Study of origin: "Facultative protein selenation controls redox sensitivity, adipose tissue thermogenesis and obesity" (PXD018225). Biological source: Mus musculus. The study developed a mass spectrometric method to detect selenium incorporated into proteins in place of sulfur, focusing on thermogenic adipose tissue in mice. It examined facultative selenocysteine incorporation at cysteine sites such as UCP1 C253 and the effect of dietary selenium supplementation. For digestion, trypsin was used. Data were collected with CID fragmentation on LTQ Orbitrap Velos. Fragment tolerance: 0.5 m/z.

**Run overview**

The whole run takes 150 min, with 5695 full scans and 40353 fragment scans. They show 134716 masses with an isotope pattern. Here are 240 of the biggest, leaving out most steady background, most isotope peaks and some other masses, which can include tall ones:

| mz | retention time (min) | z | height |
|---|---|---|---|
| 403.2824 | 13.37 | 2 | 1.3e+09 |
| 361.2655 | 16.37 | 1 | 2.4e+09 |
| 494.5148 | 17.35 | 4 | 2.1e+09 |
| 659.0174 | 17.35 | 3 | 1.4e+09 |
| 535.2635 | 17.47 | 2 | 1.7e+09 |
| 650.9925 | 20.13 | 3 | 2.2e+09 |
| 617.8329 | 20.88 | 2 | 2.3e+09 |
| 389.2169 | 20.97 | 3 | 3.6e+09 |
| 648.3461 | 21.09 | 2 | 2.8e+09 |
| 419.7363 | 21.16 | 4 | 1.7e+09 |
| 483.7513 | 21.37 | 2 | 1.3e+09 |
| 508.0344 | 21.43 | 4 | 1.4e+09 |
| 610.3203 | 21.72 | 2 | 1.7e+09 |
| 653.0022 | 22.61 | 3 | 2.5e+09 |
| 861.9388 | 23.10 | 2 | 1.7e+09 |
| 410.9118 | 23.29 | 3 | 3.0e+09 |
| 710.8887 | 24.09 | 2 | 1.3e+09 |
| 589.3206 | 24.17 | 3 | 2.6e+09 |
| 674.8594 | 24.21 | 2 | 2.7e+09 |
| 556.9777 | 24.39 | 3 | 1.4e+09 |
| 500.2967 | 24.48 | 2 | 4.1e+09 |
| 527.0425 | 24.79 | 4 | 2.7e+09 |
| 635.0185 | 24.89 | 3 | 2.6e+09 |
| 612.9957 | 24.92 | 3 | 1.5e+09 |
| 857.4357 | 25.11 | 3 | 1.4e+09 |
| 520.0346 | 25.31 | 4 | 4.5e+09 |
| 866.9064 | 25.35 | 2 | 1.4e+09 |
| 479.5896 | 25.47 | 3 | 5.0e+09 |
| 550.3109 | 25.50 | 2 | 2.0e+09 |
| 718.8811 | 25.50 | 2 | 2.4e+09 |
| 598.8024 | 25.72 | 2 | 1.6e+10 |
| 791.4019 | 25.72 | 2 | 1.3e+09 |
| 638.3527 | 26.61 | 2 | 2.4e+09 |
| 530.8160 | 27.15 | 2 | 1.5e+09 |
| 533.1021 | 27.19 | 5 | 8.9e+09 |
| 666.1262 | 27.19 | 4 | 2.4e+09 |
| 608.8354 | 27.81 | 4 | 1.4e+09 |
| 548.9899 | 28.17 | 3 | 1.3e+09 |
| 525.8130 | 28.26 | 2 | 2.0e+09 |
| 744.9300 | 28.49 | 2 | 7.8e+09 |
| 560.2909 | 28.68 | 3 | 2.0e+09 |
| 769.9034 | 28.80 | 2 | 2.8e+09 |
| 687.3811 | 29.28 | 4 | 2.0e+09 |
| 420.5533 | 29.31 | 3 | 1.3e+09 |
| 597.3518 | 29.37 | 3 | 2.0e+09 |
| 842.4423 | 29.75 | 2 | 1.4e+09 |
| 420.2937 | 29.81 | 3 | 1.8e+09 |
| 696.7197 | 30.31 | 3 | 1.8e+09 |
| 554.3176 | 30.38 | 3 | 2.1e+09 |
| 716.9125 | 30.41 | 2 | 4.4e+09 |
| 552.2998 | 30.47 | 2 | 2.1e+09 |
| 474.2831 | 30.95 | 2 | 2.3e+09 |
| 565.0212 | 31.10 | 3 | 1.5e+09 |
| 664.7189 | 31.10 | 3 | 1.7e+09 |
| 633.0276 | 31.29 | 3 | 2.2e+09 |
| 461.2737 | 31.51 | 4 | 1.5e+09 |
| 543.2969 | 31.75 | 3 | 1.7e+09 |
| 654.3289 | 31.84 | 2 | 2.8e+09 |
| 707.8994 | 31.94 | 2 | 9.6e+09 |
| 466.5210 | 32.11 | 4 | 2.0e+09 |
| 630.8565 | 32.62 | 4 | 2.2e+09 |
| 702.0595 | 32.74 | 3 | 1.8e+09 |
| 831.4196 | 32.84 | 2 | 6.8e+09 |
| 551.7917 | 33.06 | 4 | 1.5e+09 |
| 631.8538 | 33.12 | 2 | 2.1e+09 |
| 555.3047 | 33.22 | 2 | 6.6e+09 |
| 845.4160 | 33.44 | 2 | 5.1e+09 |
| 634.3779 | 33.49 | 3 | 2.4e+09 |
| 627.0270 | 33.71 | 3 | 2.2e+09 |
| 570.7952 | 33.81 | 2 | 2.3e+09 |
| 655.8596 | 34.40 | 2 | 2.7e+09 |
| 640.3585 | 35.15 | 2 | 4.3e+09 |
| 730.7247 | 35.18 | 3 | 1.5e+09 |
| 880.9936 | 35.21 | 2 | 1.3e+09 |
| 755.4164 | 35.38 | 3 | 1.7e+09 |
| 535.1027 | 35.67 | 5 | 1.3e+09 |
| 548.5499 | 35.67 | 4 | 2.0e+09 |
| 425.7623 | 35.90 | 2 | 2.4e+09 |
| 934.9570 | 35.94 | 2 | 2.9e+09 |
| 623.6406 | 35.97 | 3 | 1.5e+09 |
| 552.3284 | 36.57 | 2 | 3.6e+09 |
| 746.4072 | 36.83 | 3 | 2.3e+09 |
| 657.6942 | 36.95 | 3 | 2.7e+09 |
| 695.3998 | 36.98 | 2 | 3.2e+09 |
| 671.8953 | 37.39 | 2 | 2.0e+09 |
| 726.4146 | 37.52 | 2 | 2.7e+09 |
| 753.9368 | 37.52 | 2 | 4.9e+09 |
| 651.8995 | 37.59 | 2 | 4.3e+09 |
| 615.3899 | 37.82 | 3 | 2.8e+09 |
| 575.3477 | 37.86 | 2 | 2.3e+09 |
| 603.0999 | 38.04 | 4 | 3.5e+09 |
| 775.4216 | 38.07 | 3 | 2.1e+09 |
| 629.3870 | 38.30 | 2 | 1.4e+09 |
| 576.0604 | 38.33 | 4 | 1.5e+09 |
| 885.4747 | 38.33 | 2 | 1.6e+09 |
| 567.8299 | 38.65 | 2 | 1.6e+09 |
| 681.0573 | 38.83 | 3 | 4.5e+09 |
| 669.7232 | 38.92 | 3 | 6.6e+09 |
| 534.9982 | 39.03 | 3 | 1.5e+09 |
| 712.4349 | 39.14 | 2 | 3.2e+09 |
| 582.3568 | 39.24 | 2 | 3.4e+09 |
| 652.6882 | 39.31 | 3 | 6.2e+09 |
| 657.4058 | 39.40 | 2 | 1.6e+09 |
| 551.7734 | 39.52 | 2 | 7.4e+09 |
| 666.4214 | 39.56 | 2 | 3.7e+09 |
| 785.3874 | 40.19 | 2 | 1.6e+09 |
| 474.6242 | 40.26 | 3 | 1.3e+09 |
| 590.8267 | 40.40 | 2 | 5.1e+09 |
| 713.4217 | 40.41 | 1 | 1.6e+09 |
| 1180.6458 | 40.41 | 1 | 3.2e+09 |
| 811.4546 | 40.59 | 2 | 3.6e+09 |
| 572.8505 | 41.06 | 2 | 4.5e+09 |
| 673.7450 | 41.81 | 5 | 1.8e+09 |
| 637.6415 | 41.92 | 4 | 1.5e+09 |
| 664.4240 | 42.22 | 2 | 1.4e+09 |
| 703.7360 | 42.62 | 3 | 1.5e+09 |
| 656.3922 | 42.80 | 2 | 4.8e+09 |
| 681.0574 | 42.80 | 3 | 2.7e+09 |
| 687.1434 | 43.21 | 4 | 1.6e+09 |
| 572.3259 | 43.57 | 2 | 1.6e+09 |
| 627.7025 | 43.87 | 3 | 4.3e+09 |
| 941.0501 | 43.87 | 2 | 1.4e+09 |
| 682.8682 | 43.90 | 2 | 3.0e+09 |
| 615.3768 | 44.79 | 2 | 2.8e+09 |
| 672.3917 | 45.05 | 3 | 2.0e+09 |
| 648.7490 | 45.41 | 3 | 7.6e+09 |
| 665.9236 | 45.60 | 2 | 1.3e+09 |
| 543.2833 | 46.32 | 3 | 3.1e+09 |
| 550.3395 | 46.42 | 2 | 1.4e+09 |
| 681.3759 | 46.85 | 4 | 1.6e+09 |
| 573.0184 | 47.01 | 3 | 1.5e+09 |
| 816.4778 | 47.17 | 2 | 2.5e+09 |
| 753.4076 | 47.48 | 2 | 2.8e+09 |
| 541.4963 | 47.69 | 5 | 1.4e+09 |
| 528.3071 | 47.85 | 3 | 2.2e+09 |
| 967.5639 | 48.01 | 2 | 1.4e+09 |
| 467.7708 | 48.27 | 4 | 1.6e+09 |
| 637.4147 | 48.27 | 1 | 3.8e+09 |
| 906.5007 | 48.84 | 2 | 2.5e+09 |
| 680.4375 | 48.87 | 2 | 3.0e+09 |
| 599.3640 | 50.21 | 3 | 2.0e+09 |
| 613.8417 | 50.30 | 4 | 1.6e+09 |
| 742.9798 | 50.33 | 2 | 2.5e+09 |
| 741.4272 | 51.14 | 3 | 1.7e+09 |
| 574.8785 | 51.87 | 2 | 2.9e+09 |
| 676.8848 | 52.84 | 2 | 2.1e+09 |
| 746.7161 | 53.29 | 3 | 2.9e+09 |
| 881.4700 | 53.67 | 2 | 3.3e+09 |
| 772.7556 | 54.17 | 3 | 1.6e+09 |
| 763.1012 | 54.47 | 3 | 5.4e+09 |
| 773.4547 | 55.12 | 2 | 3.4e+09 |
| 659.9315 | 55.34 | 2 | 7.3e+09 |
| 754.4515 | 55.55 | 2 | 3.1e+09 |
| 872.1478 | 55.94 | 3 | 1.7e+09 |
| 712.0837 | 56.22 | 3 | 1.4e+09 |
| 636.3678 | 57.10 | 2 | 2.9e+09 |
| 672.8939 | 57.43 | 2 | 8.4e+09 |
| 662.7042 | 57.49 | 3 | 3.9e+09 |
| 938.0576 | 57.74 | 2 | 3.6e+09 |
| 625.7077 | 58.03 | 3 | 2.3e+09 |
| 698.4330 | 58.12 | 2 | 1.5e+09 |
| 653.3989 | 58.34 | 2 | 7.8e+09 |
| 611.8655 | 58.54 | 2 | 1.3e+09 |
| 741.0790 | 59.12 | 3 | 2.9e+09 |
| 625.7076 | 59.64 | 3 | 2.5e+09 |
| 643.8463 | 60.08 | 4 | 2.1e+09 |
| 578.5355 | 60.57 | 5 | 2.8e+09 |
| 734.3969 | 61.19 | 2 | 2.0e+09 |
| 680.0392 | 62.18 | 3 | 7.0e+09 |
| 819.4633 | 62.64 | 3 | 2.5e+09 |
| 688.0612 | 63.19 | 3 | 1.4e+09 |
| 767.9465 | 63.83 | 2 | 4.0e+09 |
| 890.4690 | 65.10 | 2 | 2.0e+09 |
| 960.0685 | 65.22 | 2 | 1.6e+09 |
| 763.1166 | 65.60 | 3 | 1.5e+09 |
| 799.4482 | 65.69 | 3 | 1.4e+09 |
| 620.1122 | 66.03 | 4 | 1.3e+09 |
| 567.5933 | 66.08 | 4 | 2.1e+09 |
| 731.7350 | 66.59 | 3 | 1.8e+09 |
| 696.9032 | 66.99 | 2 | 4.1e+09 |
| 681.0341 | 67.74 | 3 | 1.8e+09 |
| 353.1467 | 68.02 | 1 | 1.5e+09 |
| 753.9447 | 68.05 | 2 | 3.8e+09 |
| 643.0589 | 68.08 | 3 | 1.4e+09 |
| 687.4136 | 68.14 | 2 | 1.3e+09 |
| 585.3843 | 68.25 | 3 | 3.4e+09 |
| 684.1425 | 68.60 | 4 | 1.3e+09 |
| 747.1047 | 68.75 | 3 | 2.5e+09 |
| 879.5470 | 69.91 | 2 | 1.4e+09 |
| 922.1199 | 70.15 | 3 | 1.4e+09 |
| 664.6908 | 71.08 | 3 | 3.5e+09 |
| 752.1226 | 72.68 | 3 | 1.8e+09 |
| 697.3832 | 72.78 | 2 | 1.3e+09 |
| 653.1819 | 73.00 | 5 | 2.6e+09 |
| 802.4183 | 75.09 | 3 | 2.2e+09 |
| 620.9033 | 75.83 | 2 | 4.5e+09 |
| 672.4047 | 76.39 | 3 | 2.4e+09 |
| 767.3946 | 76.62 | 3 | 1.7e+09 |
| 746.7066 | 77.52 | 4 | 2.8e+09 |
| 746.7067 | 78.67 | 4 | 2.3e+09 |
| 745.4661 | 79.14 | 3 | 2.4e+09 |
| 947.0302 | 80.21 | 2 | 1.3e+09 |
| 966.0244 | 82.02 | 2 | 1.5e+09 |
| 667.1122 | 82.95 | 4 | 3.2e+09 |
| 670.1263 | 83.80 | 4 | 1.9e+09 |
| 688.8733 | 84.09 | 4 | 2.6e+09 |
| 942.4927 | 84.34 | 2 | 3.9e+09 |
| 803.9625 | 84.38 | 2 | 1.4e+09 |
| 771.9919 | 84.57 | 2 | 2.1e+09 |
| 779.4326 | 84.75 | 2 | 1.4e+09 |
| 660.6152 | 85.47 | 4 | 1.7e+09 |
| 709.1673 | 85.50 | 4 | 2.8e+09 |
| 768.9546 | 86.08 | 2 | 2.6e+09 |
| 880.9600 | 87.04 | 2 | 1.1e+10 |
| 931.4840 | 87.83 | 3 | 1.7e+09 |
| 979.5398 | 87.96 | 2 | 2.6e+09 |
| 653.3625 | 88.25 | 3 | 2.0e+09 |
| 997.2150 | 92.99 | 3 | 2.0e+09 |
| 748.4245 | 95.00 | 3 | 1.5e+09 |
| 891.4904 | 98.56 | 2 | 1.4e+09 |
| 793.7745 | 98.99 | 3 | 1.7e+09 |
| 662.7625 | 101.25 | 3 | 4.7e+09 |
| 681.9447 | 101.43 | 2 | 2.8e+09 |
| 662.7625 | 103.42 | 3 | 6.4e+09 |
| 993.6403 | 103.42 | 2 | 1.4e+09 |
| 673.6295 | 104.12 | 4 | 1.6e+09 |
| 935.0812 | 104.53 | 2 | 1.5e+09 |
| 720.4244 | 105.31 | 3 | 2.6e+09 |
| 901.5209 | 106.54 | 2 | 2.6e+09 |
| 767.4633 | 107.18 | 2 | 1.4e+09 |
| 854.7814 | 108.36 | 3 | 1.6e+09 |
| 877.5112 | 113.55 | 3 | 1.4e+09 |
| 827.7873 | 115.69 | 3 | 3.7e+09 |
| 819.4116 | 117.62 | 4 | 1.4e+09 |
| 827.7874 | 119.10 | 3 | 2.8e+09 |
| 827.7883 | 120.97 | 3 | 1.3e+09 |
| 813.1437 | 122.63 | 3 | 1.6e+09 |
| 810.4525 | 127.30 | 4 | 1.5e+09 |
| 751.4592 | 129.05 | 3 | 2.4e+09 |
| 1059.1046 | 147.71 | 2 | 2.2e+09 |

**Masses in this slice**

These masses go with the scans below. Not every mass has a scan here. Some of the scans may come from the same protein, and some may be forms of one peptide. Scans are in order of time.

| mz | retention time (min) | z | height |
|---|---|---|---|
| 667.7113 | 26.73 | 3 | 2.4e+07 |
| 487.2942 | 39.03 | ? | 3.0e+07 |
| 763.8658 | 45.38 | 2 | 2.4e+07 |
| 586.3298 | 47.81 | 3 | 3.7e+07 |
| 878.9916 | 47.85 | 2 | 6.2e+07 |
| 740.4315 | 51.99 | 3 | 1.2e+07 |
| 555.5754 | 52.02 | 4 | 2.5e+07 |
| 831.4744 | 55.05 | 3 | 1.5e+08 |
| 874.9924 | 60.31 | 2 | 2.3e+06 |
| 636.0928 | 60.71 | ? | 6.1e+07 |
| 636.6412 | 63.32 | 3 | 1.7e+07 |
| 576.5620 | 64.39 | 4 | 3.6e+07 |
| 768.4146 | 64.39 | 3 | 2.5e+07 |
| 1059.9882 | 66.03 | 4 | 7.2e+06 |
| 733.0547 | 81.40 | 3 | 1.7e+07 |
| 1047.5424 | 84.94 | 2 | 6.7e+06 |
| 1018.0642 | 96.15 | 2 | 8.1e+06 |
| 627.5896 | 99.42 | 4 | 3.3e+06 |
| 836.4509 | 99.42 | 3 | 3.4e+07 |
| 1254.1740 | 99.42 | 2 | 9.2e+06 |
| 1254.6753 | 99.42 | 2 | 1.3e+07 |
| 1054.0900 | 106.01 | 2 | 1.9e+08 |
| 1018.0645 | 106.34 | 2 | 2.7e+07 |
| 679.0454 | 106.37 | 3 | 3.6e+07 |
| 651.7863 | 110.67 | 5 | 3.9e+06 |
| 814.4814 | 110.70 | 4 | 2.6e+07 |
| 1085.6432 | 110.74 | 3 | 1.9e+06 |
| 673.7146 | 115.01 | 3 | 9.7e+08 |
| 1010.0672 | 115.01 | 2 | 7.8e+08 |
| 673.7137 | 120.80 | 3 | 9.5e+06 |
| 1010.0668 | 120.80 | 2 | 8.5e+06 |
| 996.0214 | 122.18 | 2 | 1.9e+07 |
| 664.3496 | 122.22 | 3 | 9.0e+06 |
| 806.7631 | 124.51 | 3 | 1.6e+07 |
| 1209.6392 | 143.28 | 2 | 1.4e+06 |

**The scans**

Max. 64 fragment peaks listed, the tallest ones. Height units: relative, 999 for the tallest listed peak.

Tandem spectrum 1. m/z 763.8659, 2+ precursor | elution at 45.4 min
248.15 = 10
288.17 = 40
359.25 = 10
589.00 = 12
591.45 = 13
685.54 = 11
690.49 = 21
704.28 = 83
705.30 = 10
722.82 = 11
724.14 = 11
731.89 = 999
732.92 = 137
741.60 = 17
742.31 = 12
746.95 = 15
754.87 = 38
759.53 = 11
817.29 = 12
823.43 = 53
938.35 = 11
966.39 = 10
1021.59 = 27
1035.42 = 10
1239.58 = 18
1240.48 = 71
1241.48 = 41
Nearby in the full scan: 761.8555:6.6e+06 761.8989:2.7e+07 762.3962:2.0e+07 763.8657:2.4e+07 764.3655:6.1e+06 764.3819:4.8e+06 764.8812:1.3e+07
Assignment: [+229.1629]-ETEDLM[+15.9949]AWMR
Est. probability: 0.85
Other contenders: none
Marked peaks: 823.43 (y(6)) | 704.28 (b(4)) | 1035.42 (b(7)) | 288.17 (y(2)-H2O) | 754.87 (precursor-H2O²⁺) | 705.30 (b(4) 13C)

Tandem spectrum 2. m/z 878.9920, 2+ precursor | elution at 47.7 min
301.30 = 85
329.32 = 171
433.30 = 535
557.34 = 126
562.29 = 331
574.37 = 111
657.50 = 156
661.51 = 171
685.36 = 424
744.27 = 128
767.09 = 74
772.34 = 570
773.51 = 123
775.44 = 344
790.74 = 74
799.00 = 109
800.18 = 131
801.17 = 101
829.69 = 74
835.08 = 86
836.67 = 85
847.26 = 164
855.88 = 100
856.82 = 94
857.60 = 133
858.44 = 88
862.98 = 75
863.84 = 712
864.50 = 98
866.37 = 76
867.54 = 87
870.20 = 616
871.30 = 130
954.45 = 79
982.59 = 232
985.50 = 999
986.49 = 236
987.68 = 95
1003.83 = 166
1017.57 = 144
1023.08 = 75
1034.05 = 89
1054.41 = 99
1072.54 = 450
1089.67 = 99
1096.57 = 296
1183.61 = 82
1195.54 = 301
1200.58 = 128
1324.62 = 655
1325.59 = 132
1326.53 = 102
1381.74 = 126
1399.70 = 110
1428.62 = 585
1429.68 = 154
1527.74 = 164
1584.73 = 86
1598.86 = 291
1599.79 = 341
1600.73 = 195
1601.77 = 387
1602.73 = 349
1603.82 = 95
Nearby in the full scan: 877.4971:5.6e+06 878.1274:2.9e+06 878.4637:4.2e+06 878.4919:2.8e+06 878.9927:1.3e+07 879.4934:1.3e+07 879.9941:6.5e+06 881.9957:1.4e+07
Assignment: [+229.1629]-VC[+125.0477]QSPINVEGK[+229.1629]
Est. probability: 0.99
Other contenders: none
Marked peaks: 433.30 (y(2)) | 562.29 (y(3)) | 661.51 (y(4)) | 775.44 (y(5)) | 985.50 (y(7)) | 1072.54 (y(8)) | 1200.58 (y(9)) | 1428.62 (y(10)) | 329.32 (b(1)) | 557.34 (b(2)) | 685.36 (b(3)) | 772.34 (b(4)) | 982.59 (b(6)) | 1096.57 (b(7)) | 1195.54 (b(8)) | 1324.62 (b(9)) | 1381.74 (b(10)) | 1183.61 (y(9)-NH3) | 301.30 (a(1)) | 744.27 (a(4)) | 954.45 (a(6)) | 870.20 (precursor-H2O²⁺) | 773.51 (b(4) 13C) | 986.49 (y(7) 13C) | 1325.59 (b(9) 13C) | 1429.68 (y(10) 13C)

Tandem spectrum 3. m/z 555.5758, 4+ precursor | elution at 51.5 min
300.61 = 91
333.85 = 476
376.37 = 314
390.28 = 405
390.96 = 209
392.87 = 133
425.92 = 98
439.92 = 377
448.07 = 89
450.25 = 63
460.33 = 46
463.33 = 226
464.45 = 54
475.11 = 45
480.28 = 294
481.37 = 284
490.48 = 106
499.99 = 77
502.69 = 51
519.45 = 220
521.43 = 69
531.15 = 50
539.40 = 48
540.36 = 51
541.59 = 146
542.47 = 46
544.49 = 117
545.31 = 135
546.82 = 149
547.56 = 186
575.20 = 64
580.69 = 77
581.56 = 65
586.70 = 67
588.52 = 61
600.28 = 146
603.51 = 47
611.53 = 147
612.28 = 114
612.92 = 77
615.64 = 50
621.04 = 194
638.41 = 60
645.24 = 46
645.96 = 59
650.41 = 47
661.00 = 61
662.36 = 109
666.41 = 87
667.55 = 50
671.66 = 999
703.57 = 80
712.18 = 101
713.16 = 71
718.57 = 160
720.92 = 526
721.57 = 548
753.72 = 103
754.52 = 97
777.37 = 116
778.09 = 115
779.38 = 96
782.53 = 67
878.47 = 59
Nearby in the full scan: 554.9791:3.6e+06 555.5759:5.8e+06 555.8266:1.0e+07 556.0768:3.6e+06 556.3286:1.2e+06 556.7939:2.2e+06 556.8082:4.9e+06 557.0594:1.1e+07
Assignment: [+229.1629]-LHWLVTQNVDALHSK[+229.1629]
Est. probability: 0.99
Other contenders: none
Marked peaks: 376.37 (y(1)) | 463.33 (y(2)) | 600.28 (y(3)) | 392.87 (y(5)²⁺) | 499.99 (y(7)²⁺) | 621.04 (y(9)²⁺) | 671.66 (y(10)²⁺) | 448.07 (y(10)³⁺) | 720.92 (y(11)²⁺) | 777.37 (y(12)²⁺) | 480.28 (b(2)) | 666.41 (b(3)) | 779.38 (b(4)) | 390.28 (b(4)²⁺) | 878.47 (b(5)) | 439.92 (b(5)²⁺) | 490.48 (b(6)²⁺) | 611.53 (b(8)²⁺) | 661.00 (b(9)²⁺) | 718.57 (b(10)²⁺) | 545.31 (b(7)-H2O²⁺) | 638.41 (a(3)) | 333.85 (b(3)²⁺ or y(7)³⁺) | 464.45 (y(2) 13C)

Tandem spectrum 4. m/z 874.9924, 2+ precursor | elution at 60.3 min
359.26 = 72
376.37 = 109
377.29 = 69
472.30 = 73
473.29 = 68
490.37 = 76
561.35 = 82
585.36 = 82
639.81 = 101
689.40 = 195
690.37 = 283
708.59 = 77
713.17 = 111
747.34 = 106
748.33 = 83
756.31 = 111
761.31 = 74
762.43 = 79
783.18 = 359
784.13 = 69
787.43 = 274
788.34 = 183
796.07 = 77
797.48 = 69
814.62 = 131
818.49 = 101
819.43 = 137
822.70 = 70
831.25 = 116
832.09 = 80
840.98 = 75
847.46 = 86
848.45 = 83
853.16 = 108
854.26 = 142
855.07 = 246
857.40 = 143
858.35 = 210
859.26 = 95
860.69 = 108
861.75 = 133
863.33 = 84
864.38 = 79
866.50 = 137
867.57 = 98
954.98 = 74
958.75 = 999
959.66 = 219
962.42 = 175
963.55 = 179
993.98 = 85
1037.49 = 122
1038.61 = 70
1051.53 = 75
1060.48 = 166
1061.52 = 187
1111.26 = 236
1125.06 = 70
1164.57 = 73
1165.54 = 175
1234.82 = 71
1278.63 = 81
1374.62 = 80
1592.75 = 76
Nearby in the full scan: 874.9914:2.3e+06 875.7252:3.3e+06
Assignment: [+229.1629]-ELISN[+0.9840]ASDALEK[+229.1629]
Est. probability: 0.95
Other contenders: none
Marked peaks: 376.37 (y(1)) | 689.40 (y(4)) | 962.42 (y(7)) | 1164.57 (y(9)) | 639.81 (y(10)²⁺) | 472.30 (b(2)) | 585.36 (b(3)) | 787.43 (b(5)) | 858.35 (b(6)) | 1060.48 (b(8)) | 859.26 (b(6) 13C)

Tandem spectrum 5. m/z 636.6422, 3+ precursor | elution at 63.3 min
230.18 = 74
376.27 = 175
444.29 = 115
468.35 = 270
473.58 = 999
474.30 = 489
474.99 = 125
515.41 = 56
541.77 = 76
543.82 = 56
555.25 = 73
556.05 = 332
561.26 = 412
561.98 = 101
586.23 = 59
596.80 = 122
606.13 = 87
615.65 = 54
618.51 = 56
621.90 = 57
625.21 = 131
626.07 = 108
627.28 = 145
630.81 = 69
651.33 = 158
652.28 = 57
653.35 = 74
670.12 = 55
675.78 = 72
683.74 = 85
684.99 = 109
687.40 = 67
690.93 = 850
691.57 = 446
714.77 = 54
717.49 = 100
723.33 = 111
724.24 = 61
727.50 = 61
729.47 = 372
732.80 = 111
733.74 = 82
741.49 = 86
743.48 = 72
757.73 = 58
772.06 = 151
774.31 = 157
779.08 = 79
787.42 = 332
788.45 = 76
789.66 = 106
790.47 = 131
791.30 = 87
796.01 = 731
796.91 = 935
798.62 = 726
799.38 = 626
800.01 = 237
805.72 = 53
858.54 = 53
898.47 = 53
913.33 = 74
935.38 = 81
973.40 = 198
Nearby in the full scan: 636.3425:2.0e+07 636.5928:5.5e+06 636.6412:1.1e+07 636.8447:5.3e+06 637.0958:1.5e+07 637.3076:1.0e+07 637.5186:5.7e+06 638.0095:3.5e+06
Assignment: [+229.1629]-TIPMDGEHFC[+125.0477]FTR
Est. probability: 0.99
Other contenders: none
Marked peaks: 651.33 (y(4)) | 935.38 (y(6)) | 468.35 (y(6)²⁺) | 561.26 (y(8)²⁺) | 732.80 (y(11)²⁺) | 789.66 (y(12)²⁺) | 444.29 (b(2)) | 787.42 (b(5)) | 973.40 (b(7)) | 556.05 (b(8)²⁺) | 743.48 (b(10)²⁺) | 652.28 (y(4) 13C) | 788.45 (b(5) 13C)

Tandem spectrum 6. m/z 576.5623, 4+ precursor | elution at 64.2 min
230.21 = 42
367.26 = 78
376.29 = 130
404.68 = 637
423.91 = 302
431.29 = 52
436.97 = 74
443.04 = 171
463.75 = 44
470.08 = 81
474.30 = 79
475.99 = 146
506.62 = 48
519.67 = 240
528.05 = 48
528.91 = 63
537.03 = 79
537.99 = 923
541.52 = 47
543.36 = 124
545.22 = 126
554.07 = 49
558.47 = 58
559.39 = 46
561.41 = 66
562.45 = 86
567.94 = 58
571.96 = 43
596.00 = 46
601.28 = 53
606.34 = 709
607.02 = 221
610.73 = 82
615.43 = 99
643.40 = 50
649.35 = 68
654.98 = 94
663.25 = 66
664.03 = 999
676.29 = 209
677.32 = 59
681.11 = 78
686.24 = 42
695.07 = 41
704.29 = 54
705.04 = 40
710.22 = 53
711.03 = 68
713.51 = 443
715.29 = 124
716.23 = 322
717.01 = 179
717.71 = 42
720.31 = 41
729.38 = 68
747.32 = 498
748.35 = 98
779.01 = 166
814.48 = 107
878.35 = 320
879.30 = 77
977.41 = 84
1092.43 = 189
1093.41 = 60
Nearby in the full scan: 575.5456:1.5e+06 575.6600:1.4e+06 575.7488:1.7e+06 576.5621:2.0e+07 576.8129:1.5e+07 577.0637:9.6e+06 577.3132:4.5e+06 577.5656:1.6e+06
Assignment: [+229.1629]-EDAMAMVDHC[+125.0477]LK[+229.1629]K[+229.1629]
Est. probability: 0.99
Other contenders: none
Marked peaks: 376.29 (y(1)) | 367.26 (y(2)²⁺) | 423.91 (y(3)²⁺) | 664.03 (y(6)²⁺) | 443.04 (y(6)³⁺) | 713.51 (y(7)²⁺) | 475.99 (y(7)³⁺) | 779.01 (y(8)²⁺) | 519.67 (y(8)³⁺) | 814.48 (y(9)²⁺) | 543.36 (y(9)³⁺) | 610.73 (y(11)³⁺) | 474.30 (b(2)) | 545.22 (b(3)) | 676.29 (b(4)) | 747.32 (b(5)) | 878.35 (b(6)) | 977.41 (b(7)) | 1092.43 (b(8)) | 615.43 (b(9)²⁺) | 654.98 (y(6)-H2O²⁺) | 720.31 (b(10)-H2O²⁺) | 537.99 (y(4)²⁺ or b(8)-H2O²⁺) | 606.34 (y(5)²⁺ or b(9)-H2O²⁺) | 677.32 (b(4) 13C) | 748.35 (b(5) 13C) | 879.30 (b(6) 13C) | 1093.41 (b(8) 13C)

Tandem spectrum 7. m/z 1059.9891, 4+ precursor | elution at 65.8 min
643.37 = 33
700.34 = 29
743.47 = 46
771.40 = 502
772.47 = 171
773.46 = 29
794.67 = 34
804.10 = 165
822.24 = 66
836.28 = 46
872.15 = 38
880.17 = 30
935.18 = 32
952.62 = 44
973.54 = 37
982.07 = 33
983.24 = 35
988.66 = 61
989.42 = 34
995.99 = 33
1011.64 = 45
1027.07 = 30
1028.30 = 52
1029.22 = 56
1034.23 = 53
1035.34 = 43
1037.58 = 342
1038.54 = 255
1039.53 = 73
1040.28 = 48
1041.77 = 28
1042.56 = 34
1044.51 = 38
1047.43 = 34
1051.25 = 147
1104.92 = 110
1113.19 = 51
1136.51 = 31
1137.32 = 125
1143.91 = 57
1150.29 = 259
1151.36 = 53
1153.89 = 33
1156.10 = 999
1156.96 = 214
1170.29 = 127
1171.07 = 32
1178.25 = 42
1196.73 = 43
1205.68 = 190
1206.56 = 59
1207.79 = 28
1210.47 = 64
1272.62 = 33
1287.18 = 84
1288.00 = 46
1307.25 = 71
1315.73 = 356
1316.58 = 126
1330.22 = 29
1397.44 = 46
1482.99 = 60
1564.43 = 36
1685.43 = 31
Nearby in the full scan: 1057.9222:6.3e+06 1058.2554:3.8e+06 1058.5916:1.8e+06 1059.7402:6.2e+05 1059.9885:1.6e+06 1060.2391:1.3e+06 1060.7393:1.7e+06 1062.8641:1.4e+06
Assignment: [+229.1629]-AGLGDGAPPGSYGNYGYANTGYNAC[+125.0477]EEENDRLTESLR isolated at M+1
Est. probability: 0.85
Other contenders: none
Marked peaks: 1113.19 (y(18)²⁺) | 1170.29 (y(19)²⁺) | 1205.68 (y(20)²⁺) | 1287.18 (y(21)²⁺) | 1315.73 (y(22)²⁺) | 1564.43 (y(26)²⁺) | 1156.10 (y(30)³⁺) | 643.37 (b(5)) | 771.40 (b(7)) | 1272.62 (b(12)) | 804.10 (y(20)³⁺ or b(15)²⁺) | 772.47 (b(7) 13C)

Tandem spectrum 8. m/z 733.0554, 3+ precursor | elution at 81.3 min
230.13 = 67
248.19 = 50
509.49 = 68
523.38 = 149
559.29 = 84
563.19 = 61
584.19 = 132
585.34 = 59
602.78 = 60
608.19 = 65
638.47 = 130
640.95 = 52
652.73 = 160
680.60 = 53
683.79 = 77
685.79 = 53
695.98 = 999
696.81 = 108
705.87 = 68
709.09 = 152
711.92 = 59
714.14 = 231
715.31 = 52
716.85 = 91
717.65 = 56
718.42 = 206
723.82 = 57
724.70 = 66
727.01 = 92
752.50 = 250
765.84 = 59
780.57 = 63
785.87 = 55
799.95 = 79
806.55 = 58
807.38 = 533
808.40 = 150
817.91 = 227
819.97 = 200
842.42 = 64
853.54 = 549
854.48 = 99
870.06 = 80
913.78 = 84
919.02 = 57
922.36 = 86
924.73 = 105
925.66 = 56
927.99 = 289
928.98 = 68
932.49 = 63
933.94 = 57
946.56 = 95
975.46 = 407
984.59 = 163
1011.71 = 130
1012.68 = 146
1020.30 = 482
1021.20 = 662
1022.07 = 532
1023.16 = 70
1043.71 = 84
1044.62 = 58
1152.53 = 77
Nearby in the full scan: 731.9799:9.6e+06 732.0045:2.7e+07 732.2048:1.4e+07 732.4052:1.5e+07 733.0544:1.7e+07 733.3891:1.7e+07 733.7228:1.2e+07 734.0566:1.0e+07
Assignment: [+229.1629]-LSEK[+229.1629]ETEDLMAWMR
Est. probability: 0.99
Other contenders: none
Marked peaks: 563.19 (y(4)) | 807.38 (y(6)) | 922.36 (y(7)) | 1152.53 (y(9)) | 819.97 (y(11)²⁺) | 927.99 (y(13)²⁺) | 559.29 (b(3)) | 523.38 (b(5)²⁺) | 638.47 (b(7)²⁺) | 695.98 (b(8)²⁺) | 752.50 (b(9)²⁺) | 817.91 (b(10)²⁺) | 853.54 (b(11)²⁺) | 946.56 (b(12)²⁺) | 727.01 (precursor-H2O³⁺) | 808.40 (y(6) 13C)

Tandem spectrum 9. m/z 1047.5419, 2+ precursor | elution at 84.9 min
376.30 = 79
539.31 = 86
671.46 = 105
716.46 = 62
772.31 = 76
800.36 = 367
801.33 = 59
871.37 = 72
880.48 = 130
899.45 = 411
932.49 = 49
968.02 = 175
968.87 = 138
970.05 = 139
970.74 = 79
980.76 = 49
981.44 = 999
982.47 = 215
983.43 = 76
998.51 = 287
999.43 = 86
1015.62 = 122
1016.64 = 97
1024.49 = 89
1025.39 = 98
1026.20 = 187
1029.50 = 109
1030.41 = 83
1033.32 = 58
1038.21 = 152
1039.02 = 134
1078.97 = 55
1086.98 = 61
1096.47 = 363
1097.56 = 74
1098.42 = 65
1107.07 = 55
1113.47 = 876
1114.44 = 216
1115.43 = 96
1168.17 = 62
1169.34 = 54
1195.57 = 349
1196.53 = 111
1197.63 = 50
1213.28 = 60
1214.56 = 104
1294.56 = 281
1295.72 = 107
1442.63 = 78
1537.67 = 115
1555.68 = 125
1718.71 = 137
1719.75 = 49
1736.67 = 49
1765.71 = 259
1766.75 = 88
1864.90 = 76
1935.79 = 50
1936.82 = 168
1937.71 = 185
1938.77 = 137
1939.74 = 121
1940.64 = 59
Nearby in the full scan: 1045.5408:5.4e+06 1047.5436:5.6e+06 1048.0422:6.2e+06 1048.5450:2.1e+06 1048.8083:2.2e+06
Assignment: [+229.1629]-VC[+125.0477]NEVVDTC[+125.0477]LYK[+229.1629]
Est. probability: 0.99
Other contenders: none
Marked peaks: 376.30 (y(1)) | 539.31 (y(2)) | 880.48 (y(4)) | 981.44 (y(5)) | 1096.47 (y(6)) | 1195.57 (y(7)) | 1294.56 (y(8)) | 1765.71 (y(11)) | 671.46 (b(3)) | 800.36 (b(4)) | 899.45 (b(5)) | 998.51 (b(6)) | 1113.47 (b(7)) | 1214.56 (b(8)) | 1442.63 (b(9)) | 1555.68 (b(10)) | 1718.71 (b(11)) | 772.31 (a(4)) | 871.37 (a(5)) | 1537.67 (y(10) or b(10)-H2O) | 801.33 (b(4) 13C) | 982.47 (y(5) 13C) | 999.43 (b(6) 13C) | 1097.56 (y(6) 13C) | 1114.44 (b(7) 13C) | 1295.72 (y(8) 13C) | 1719.75 (b(11) 13C) | 1766.75 (y(11) 13C)

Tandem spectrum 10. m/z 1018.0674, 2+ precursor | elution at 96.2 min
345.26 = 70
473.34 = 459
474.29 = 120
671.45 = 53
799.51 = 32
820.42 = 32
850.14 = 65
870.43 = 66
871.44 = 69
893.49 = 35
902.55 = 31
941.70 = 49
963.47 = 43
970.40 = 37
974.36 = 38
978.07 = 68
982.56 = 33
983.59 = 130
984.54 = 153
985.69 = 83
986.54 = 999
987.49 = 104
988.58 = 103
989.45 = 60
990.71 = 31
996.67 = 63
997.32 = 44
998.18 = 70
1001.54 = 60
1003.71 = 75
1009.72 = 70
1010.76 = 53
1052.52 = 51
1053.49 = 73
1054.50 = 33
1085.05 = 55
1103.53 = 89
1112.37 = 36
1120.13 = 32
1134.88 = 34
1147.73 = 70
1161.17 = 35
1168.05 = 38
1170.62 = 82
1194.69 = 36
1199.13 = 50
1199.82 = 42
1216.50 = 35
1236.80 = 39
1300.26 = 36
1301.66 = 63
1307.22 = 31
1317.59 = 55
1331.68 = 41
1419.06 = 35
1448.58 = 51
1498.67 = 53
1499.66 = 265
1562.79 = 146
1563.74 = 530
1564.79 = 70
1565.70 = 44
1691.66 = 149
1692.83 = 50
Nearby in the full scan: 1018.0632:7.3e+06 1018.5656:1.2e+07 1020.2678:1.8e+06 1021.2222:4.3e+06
Assignment: [+229.1629]-INTLQAIWMM[+15.9949]DPK[+229.1629]
Est. probability: 0.60
Other contenders: [+229.1629]-INTLQAIWM[+15.9949]MDPK[+229.1629], probability 0.35
Marked peaks under the best match: 473.34 (y(2)) | 1052.52 (y(6)) | 1236.80 (y(8)) | 671.45 (b(4)) | 799.51 (b(5)) | 870.43 (b(6)) | 983.59 (b(7)) | 1562.79 (b(11)) | 474.29 (y(2) 13C)

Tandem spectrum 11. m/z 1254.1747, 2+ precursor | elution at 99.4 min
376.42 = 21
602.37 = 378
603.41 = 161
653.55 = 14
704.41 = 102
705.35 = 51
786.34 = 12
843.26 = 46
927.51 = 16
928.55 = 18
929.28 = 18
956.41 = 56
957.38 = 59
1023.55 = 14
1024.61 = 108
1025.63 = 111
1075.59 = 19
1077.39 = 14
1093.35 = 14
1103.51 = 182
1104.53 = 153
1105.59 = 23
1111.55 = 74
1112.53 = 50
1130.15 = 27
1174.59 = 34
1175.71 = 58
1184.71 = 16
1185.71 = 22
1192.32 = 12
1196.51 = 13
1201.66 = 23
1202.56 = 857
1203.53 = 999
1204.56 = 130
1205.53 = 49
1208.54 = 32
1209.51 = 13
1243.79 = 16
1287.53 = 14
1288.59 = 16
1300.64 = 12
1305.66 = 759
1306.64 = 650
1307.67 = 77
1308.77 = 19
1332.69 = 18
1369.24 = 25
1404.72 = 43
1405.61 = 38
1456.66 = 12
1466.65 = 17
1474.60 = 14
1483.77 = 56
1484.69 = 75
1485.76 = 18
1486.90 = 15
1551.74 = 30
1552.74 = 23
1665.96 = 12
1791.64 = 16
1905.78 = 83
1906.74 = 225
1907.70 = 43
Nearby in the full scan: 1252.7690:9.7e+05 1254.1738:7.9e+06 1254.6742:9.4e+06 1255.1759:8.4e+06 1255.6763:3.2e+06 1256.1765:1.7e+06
Assignment: [+229.1629]-SC[+125.0477]GPSGLFVPPSPPLDPEK[+229.1629]
Est. probability: 0.99
Other contenders: none
Marked peaks: 376.42 (y(1)) | 927.51 (y(6)) | 1024.61 (y(7)) | 1111.55 (y(8)) | 1208.54 (y(9)) | 1305.66 (y(10)) | 1404.72 (y(11)) | 1551.74 (y(12)) | 843.26 (b(6)) | 956.41 (b(7)) | 1103.51 (b(8)) | 1202.56 (b(9)) | 1483.77 (b(12)) | 1174.59 (a(9)) | 602.37 (y(3) or b(3)) | 1905.78 (b(16) or y(16)) | 1104.53 (b(8) 13C) | 1112.53 (y(8) 13C) | 1209.51 (y(9) 13C) | 1306.64 (y(10) 13C) | 1405.61 (y(11) 13C)

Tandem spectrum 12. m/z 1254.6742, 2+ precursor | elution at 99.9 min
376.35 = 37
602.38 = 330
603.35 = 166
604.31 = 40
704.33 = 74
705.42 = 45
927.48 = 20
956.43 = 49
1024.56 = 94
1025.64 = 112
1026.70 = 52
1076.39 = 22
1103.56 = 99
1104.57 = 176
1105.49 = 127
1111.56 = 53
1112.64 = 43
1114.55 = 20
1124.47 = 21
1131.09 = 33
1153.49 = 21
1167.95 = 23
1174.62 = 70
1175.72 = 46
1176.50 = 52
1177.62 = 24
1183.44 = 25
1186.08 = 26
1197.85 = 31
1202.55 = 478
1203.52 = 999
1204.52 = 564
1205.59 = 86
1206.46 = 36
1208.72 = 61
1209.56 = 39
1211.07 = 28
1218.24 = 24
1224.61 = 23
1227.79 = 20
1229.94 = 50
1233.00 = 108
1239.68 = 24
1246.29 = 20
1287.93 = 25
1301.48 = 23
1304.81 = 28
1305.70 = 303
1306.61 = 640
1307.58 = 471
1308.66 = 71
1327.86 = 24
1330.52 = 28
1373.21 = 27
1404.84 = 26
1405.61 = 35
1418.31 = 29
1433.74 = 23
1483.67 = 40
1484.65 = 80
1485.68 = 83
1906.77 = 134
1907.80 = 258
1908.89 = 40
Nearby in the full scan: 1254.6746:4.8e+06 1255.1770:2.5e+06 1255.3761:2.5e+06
Assignment: [+229.1629]-SC[+125.0477]GPSGLFVPPSPPLDPEK[+229.1629] isolated at M+1
Est. probability: 0.99
Other contenders: none
Marked peaks: 376.35 (y(1)) | 602.38 (y(3)) | 927.48 (y(6)) | 1024.56 (y(7)) | 1111.56 (y(8)) | 1208.72 (y(9)) | 1305.70 (y(10)) | 1404.84 (y(11)) | 956.43 (b(7)) | 1103.56 (b(8)) | 1202.55 (b(9)) | 1483.67 (b(12)) | 1174.62 (a(9)) | 603.35 (y(3) 13C) | 1112.64 (y(8) 13C) | 1209.56 (y(9) 13C)

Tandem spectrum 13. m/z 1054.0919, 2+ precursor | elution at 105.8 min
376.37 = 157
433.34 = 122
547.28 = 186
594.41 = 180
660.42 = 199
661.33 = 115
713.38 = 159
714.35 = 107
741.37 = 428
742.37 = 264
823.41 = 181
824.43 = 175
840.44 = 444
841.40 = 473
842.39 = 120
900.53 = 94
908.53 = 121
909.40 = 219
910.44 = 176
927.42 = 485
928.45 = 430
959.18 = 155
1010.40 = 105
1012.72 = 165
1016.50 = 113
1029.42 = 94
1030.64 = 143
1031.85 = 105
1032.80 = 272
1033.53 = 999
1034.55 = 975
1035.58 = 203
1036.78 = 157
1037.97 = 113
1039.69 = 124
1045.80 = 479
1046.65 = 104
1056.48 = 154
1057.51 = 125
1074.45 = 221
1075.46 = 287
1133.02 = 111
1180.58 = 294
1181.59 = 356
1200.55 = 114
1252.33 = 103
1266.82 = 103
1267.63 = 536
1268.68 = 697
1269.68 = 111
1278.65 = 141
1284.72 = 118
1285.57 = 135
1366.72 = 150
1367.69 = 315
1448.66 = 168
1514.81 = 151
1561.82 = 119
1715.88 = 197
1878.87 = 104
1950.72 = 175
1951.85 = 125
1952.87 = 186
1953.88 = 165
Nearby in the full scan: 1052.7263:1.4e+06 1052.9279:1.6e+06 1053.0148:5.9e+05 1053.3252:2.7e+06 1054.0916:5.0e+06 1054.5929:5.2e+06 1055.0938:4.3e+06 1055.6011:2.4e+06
Assignment: [+229.1629]-YSNFVSFPLYLNGK[+229.1629]
Est. probability: 0.99
Other contenders: none
Marked peaks: 376.37 (y(1)) | 433.34 (y(2)) | 547.28 (y(3)) | 660.42 (y(4)) | 823.41 (y(5)) | 1033.53 (y(7)) | 1180.58 (y(8)) | 1267.63 (y(9)) | 1366.72 (y(10)) | 741.37 (b(4)) | 840.44 (b(5)) | 927.42 (b(6)) | 1074.45 (b(7)) | 1284.72 (b(9)) | 1016.50 (y(7)-NH3) | 909.40 (b(6)-H2O) | 1056.48 (b(7)-H2O) | 713.38 (a(4)) | 742.37 (b(4) 13C) | 1057.51 (b(7)-H2O 13C)

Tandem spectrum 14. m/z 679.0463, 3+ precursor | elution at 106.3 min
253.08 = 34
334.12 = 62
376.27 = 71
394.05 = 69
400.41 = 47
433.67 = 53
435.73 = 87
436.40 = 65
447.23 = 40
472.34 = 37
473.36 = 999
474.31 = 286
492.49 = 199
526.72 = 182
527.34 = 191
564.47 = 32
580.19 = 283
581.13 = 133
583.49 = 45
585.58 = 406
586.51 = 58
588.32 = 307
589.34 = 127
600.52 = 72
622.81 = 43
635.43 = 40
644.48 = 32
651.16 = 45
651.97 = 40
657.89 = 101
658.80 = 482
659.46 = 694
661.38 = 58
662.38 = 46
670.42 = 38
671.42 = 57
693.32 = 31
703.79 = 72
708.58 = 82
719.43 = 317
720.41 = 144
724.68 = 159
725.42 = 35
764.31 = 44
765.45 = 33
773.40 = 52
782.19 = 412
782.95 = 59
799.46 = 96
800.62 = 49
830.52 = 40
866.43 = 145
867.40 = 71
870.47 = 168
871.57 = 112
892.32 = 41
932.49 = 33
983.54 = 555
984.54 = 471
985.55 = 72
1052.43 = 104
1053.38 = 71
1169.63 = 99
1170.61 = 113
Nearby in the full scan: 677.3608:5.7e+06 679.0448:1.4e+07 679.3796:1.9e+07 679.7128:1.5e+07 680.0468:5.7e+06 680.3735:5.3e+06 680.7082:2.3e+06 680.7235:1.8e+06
Assignment: [+229.1629]-INTLQAIWM[+15.9949]MDPK[+229.1629]
Est. probability: 0.99
Other contenders: none
Marked peaks: 376.27 (y(1)) | 473.36 (y(2)) | 588.32 (y(3)) | 719.43 (y(4)) | 866.43 (y(5)) | 433.67 (y(5)²⁺) | 1052.43 (y(6)) | 526.72 (y(6)²⁺) | 583.49 (y(7)²⁺) | 671.42 (b(4)) | 799.46 (b(5)) | 870.47 (b(6)) | 435.73 (b(6)²⁺) | 983.54 (b(7)) | 492.49 (b(7)²⁺) | 1169.63 (b(8)) | 585.58 (b(8)²⁺) | 658.80 (b(9)²⁺) | 724.68 (b(10)²⁺) | 782.19 (b(11)²⁺) | 830.52 (b(12)²⁺) | 474.31 (y(2) 13C) | 589.34 (y(3) 13C) | 720.41 (y(4) 13C) | 800.62 (b(5) 13C) | 867.40 (y(5) 13C) | 871.57 (b(6) 13C) | 1053.38 (y(6) 13C)

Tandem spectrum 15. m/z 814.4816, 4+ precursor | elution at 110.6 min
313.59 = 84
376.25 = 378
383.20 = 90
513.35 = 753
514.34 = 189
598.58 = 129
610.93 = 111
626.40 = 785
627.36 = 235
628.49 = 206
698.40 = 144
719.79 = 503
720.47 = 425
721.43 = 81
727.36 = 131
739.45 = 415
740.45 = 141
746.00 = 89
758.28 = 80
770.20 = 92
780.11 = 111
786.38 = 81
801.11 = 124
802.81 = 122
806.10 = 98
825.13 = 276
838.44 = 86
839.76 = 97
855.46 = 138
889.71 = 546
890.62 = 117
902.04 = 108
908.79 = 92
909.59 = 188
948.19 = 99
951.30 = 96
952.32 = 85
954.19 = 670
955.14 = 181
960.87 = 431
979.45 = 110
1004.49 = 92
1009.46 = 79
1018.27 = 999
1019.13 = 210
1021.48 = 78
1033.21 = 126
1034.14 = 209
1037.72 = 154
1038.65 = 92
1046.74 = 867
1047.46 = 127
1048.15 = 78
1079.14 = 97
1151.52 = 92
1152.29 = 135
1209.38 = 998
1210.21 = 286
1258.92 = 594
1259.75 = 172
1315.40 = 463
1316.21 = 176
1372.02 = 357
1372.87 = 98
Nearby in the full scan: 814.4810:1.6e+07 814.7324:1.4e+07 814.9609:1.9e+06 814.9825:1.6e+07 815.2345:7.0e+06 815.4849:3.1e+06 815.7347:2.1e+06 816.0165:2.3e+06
Assignment: [+229.1629]-GIEVVQLNLSRPIEEQGPLDVIIHK[+229.1629]
Est. probability: 0.99
Other contenders: none
Marked peaks: 376.25 (y(1)) | 513.35 (y(2)) | 626.40 (y(3)) | 739.45 (y(4)) | 610.93 (y(9)²⁺) | 801.11 (y(19)³⁺) | 727.36 (b(5)) | 855.46 (b(6)) | 825.13 (b(13)²⁺) | 889.71 (b(14)²⁺) | 954.19 (b(15)²⁺) | 1018.27 (b(16)²⁺) | 1046.74 (b(17)²⁺) | 1151.52 (b(19)²⁺) | 1209.38 (b(20)²⁺) | 1258.92 (b(21)²⁺) | 1315.40 (b(22)²⁺) | 1372.02 (b(23)²⁺) | 960.87 (b(24)³⁺) | 1021.48 (y(16)-H2O²⁺) | 1037.72 (b(17)-H2O²⁺) | 838.44 (b(6)-NH3 or y(5)) | 514.34 (y(2) 13C) | 627.36 (y(3) 13C) | 740.45 (y(4) 13C)

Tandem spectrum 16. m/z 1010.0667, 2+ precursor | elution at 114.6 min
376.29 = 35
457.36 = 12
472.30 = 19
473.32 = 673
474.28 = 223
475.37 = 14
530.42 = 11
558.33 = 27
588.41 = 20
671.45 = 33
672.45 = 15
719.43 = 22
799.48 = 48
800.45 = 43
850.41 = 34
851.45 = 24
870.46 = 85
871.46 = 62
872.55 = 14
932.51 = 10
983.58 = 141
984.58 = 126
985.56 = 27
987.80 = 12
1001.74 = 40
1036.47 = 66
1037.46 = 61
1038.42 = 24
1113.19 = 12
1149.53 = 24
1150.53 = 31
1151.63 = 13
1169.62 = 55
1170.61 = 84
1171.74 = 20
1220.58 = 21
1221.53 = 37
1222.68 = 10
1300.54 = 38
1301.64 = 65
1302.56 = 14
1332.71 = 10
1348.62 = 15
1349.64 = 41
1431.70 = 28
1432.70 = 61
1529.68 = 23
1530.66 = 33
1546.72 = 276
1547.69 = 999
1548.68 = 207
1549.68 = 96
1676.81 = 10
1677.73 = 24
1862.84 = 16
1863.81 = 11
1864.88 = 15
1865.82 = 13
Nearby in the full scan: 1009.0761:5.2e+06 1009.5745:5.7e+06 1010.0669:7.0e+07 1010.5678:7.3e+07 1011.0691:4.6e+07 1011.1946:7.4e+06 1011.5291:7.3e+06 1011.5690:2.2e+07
Relative to scan 14, this peptide measures about 16.00 Da lighter. Shared peaks include scan 14's b(5), b(6), b(7), b(8), y(1), y(2), y(3) and y(4). Shifted by that mass: scan 14's y(5) to 850.41, y(6) to 1036.47.
Assignment: [+229.1629]-INTLQAIWMMDPK[+229.1629]
Est. probability: 0.99
Other contenders: none
Marked peaks: 376.29 (y(1)) | 473.32 (y(2)) | 588.41 (y(3)) | 719.43 (y(4)) | 850.41 (y(5)) | 1036.47 (y(6)) | 1149.53 (y(7)) | 1220.58 (y(8)) | 558.33 (b(3)) | 671.45 (b(4)) | 799.48 (b(5)) | 870.46 (b(6)) | 983.58 (b(7)) | 1169.62 (b(8)) | 1431.70 (b(10)) | 1546.72 (b(11)) | 1529.68 (b(11)-NH3) | 474.28 (y(2) 13C) | 672.45 (b(4) 13C) | 851.45 (y(5) 13C)

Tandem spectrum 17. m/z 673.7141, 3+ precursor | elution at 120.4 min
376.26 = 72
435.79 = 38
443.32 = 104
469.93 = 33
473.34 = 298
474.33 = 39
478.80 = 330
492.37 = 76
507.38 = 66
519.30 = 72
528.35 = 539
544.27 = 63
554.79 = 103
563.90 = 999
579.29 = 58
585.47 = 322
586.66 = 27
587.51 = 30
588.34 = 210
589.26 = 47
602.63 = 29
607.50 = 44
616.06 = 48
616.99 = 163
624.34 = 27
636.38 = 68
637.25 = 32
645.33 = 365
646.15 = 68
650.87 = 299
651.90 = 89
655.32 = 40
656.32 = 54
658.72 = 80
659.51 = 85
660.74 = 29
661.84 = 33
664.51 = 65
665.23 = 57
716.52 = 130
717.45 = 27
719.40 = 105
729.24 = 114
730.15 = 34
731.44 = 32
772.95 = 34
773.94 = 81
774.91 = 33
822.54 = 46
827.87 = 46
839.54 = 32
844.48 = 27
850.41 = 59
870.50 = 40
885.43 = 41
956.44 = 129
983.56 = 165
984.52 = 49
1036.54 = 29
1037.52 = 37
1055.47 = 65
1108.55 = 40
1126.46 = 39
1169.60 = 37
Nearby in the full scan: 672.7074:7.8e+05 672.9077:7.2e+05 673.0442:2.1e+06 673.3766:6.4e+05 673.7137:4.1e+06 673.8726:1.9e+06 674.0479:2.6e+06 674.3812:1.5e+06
The same neutral mass as scan 16, in a different charge state, but 6 min later. Shared peaks include scan 16's b(7), b(8), y(1), y(2), y(3), y(4), y(5) and y(6).
Assignment: [+229.1629]-INTLQAIWMMDPK[+229.1629]
Est. probability: 0.90
Other contenders: none
Marked peaks: 376.26 (y(1)) | 473.34 (y(2)) | 588.34 (y(3)) | 719.40 (y(4)) | 850.41 (y(5)) | 1036.54 (y(6)) | 731.44 (y(10)²⁺) | 870.50 (b(6)) | 435.79 (b(6)²⁺) | 983.56 (b(7)) | 492.37 (b(7)²⁺) | 1169.60 (b(8)) | 585.47 (b(8)²⁺) | 650.87 (b(9)²⁺) | 716.52 (b(10)²⁺) | 773.94 (b(11)²⁺) | 822.54 (b(12)²⁺) | 474.33 (y(2) 13C) | 589.26 (y(3) 13C) | 984.52 (b(7) 13C)

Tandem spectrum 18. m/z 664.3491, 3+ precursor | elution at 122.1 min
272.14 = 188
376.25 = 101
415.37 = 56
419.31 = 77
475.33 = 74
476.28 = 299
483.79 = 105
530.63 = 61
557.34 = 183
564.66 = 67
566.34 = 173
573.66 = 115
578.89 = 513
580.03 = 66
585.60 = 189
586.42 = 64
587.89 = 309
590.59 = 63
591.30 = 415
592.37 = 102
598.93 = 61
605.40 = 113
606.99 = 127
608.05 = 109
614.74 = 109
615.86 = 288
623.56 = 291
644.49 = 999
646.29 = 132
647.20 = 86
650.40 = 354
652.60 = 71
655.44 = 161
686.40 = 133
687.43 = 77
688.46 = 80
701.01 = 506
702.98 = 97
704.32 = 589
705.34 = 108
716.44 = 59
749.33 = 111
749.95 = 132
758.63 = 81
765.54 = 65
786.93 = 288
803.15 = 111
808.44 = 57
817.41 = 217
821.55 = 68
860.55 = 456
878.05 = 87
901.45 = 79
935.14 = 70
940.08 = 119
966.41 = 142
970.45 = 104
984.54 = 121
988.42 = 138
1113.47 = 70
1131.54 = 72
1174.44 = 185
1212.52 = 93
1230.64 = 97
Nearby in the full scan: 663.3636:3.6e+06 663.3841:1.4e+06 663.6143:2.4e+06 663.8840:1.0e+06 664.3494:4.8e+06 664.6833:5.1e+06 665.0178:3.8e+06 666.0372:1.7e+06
Assignment: [+229.1629]-TLTQC[+125.0477]SWLLDGFPR
Est. probability: 0.99
Other contenders: none
Marked peaks: 272.14 (y(2)) | 419.31 (y(3)) | 476.28 (y(4)) | 591.30 (y(5)) | 704.32 (y(6)) | 817.41 (y(7)) | 901.45 (b(5)) | 988.42 (b(6)) | 1174.44 (b(7)) | 587.89 (b(7)²⁺) | 644.49 (b(8)²⁺) | 701.01 (b(9)²⁺) | 758.63 (b(10)²⁺) | 786.93 (b(11)²⁺) | 860.55 (b(12)²⁺) | 686.40 (y(6)-H2O) | 765.54 (y(12)-H2O²⁺) | 655.44 (b(4)-H2O) | 970.45 (b(6)-H2O) | 578.89 (b(7)-H2O²⁺) | 749.33 (b(10)-H2O²⁺) | 592.37 (y(5) 13C) | 687.43 (y(6)-H2O 13C) | 705.34 (y(6) 13C)

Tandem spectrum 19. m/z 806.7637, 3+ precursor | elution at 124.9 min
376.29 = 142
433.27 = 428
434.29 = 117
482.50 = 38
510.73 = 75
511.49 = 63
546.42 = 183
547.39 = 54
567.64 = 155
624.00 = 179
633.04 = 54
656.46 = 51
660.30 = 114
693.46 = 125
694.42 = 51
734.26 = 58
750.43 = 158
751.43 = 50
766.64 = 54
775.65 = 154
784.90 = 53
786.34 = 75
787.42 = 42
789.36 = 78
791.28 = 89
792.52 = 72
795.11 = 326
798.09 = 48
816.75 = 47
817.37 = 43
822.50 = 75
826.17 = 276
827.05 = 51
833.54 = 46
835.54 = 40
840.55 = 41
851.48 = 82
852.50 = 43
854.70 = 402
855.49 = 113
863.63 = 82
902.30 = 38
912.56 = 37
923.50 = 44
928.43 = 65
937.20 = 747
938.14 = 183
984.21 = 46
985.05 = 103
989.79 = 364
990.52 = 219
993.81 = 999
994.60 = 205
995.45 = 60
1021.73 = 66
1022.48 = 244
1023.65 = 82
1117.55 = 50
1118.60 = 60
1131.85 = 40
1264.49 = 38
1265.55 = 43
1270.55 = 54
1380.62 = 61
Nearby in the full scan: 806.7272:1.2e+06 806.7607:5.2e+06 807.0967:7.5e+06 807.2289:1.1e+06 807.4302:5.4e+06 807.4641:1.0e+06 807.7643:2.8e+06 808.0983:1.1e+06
Assignment: [+229.1629]-LLAEMDSQFDSTTGFLGK[+229.1629]
Est. probability: 0.99
Other contenders: none
Marked peaks: 376.29 (y(1)) | 433.27 (y(2)) | 546.42 (y(3)) | 693.46 (y(4)) | 750.43 (y(5)) | 851.48 (y(6)) | 656.46 (b(4)) | 1117.55 (b(8)) | 633.04 (b(9)²⁺) | 863.63 (b(14)²⁺) | 937.20 (b(15)²⁺) | 993.81 (b(16)²⁺) | 1022.48 (b(17)²⁺) | 833.54 (y(6)-H2O) | 624.00 (b(9)-H2O²⁺) | 775.65 (b(12)-H2O²⁺) | 826.17 (b(13)-H2O²⁺) | 854.70 (b(14)-H2O²⁺) | 434.29 (y(2) 13C) | 547.39 (y(3) 13C) | 694.42 (y(4) 13C) | 751.43 (y(5) 13C) | 852.50 (y(6) 13C)

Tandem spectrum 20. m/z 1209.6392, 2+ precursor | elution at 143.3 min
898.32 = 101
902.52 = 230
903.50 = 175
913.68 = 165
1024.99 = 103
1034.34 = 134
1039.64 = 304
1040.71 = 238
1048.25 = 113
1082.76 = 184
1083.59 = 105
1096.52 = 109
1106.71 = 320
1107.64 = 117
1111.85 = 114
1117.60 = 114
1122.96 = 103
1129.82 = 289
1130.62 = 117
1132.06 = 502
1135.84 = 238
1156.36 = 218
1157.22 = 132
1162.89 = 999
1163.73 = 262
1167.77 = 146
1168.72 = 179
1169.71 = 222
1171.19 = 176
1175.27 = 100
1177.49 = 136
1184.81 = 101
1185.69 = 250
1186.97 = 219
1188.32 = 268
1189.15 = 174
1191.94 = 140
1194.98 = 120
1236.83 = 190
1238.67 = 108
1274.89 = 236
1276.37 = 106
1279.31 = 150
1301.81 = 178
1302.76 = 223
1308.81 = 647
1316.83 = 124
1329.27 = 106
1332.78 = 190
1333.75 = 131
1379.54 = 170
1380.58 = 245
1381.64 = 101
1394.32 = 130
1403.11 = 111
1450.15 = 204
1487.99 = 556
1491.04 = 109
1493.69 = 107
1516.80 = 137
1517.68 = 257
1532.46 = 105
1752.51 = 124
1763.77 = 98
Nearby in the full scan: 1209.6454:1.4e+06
Assignment: [+229.1629]-LLAEMDSQFDSTTGFLGK[+229.1629]
Est. probability: 0.60
Other contenders: none
Marked peaks: 1039.64 (y(8)) | 1301.81 (y(10)) | 1516.80 (y(12)) | 902.52 (b(6)) | 1117.60 (b(8)) | 1379.54 (b(10)) | 1040.71 (y(8) 13C)

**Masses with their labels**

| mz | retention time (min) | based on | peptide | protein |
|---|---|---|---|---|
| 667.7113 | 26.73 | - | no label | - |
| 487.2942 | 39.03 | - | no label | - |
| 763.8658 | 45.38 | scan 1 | [+229.1629]-ETEDLM[+15.9949]AWMR | Trap1 |
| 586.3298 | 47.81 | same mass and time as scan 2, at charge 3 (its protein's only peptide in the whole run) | [+229.1629]-VC[+125.0477]QSPINVEGK[+229.1629] | Pip4p1 (rests on one peptide) |
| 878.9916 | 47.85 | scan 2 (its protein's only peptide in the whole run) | [+229.1629]-VC[+125.0477]QSPINVEGK[+229.1629] | Pip4p1 (rests on one peptide) |
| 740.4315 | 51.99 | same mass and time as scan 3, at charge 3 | [+229.1629]-LHWLVTQNVDALHSK[+229.1629] | Sirt4 |
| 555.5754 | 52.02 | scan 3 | [+229.1629]-LHWLVTQNVDALHSK[+229.1629] | Sirt4 |
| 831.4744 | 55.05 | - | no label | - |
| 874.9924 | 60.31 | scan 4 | [+229.1629]-ELISN[+0.9840]ASDALEK[+229.1629] | Trap1 |
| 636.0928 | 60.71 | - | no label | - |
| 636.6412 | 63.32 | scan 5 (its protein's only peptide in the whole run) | [+229.1629]-TIPMDGEHFC[+125.0477]FTR | Aldh1b1 (rests on one peptide) |
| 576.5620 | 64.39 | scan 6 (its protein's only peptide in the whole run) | [+229.1629]-EDAMAMVDHC[+125.0477]LK[+229.1629]K[+229.1629] | Matr3 (rests on one peptide) |
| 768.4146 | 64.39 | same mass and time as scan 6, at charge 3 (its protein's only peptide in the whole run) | [+229.1629]-EDAMAMVDHC[+125.0477]LK[+229.1629]K[+229.1629] | Matr3 (rests on one peptide) |
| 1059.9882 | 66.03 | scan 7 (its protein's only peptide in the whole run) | [+229.1629]-AGLGDGAPPGSYGNYGYANTGYNAC[+125.0477]EEENDRLTESLR isolated at M+1 | Bet1 (rests on one peptide) |
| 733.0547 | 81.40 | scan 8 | [+229.1629]-LSEK[+229.1629]ETEDLMAWMR | Trap1 |
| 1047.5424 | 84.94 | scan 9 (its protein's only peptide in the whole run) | [+229.1629]-VC[+125.0477]NEVVDTC[+125.0477]LYK[+229.1629] | Ppm1a (rests on one peptide) |
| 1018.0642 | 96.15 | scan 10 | [+229.1629]-INTLQAIWMM[+15.9949]DPK[+229.1629] (site uncertain) | Trap1 |
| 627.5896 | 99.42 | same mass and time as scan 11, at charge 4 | [+229.1629]-SC[+125.0477]GPSGLFVPPSPPLDPEK[+229.1629] | Sirt4 |
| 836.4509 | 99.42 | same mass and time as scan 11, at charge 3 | [+229.1629]-SC[+125.0477]GPSGLFVPPSPPLDPEK[+229.1629] | Sirt4 |
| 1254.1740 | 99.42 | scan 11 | [+229.1629]-SC[+125.0477]GPSGLFVPPSPPLDPEK[+229.1629] | Sirt4 |
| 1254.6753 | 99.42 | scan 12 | [+229.1629]-SC[+125.0477]GPSGLFVPPSPPLDPEK[+229.1629] isolated at M+1 | Sirt4 |
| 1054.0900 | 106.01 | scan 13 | [+229.1629]-YSNFVSFPLYLNGK[+229.1629] | Trap1 |
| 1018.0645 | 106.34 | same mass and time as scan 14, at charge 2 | [+229.1629]-INTLQAIWM[+15.9949]MDPK[+229.1629] | Trap1 |
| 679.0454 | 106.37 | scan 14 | [+229.1629]-INTLQAIWM[+15.9949]MDPK[+229.1629] | Trap1 |
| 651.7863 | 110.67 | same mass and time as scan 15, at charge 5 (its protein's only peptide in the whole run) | [+229.1629]-GIEVVQLNLSRPIEEQGPLDVIIHK[+229.1629] | Itpk1 (rests on one peptide) |
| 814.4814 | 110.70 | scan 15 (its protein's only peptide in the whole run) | [+229.1629]-GIEVVQLNLSRPIEEQGPLDVIIHK[+229.1629] | Itpk1 (rests on one peptide) |
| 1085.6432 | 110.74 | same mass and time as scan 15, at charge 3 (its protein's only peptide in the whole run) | [+229.1629]-GIEVVQLNLSRPIEEQGPLDVIIHK[+229.1629] | Itpk1 (rests on one peptide) |
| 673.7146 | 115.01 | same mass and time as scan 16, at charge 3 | [+229.1629]-INTLQAIWMMDPK[+229.1629] | Trap1 |
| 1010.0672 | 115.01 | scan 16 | [+229.1629]-INTLQAIWMMDPK[+229.1629] | Trap1 |
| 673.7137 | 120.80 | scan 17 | [+229.1629]-INTLQAIWMMDPK[+229.1629] | Trap1 |
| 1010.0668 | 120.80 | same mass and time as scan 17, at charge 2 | [+229.1629]-INTLQAIWMMDPK[+229.1629] | Trap1 |
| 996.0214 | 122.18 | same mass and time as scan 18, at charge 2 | [+229.1629]-TLTQC[+125.0477]SWLLDGFPR | Ak3 |
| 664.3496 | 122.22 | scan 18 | [+229.1629]-TLTQC[+125.0477]SWLLDGFPR | Ak3 |
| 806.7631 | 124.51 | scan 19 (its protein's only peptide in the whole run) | [+229.1629]-LLAEMDSQFDSTTGFLGK[+229.1629] | Bet1 (rests on one peptide) |
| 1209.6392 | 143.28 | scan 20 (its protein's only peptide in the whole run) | [+229.1629]-LLAEMDSQFDSTTGFLGK[+229.1629] (uncertain) | Bet1, if the peptide is right (rests on one peptide) |

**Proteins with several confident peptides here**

- Scans 1, 4, 8, 10, 13, 14, 16 and 17: 5 peptides of Heat shock protein 75 kDa, mitochondrial (Trap1, Q9CQN1). These scans cover residues 117-128, 279-292, 294-306 and 576-589 of its 706 residues.
- Scans 3, 11 and 12: 2 peptides of NAD-dependent protein lipoamidase sirtuin-4, mitochondrial (Sirt4, Q8R216). These scans cover residues 22-40 and 134-148 of its 333 residues.
- Scans 7 and 19: 2 peptides of BET1 homolog (Bet1, O35623). These scans cover residues 4-40 and 63-80 of its 118 residues. Scan 20 may belong here too.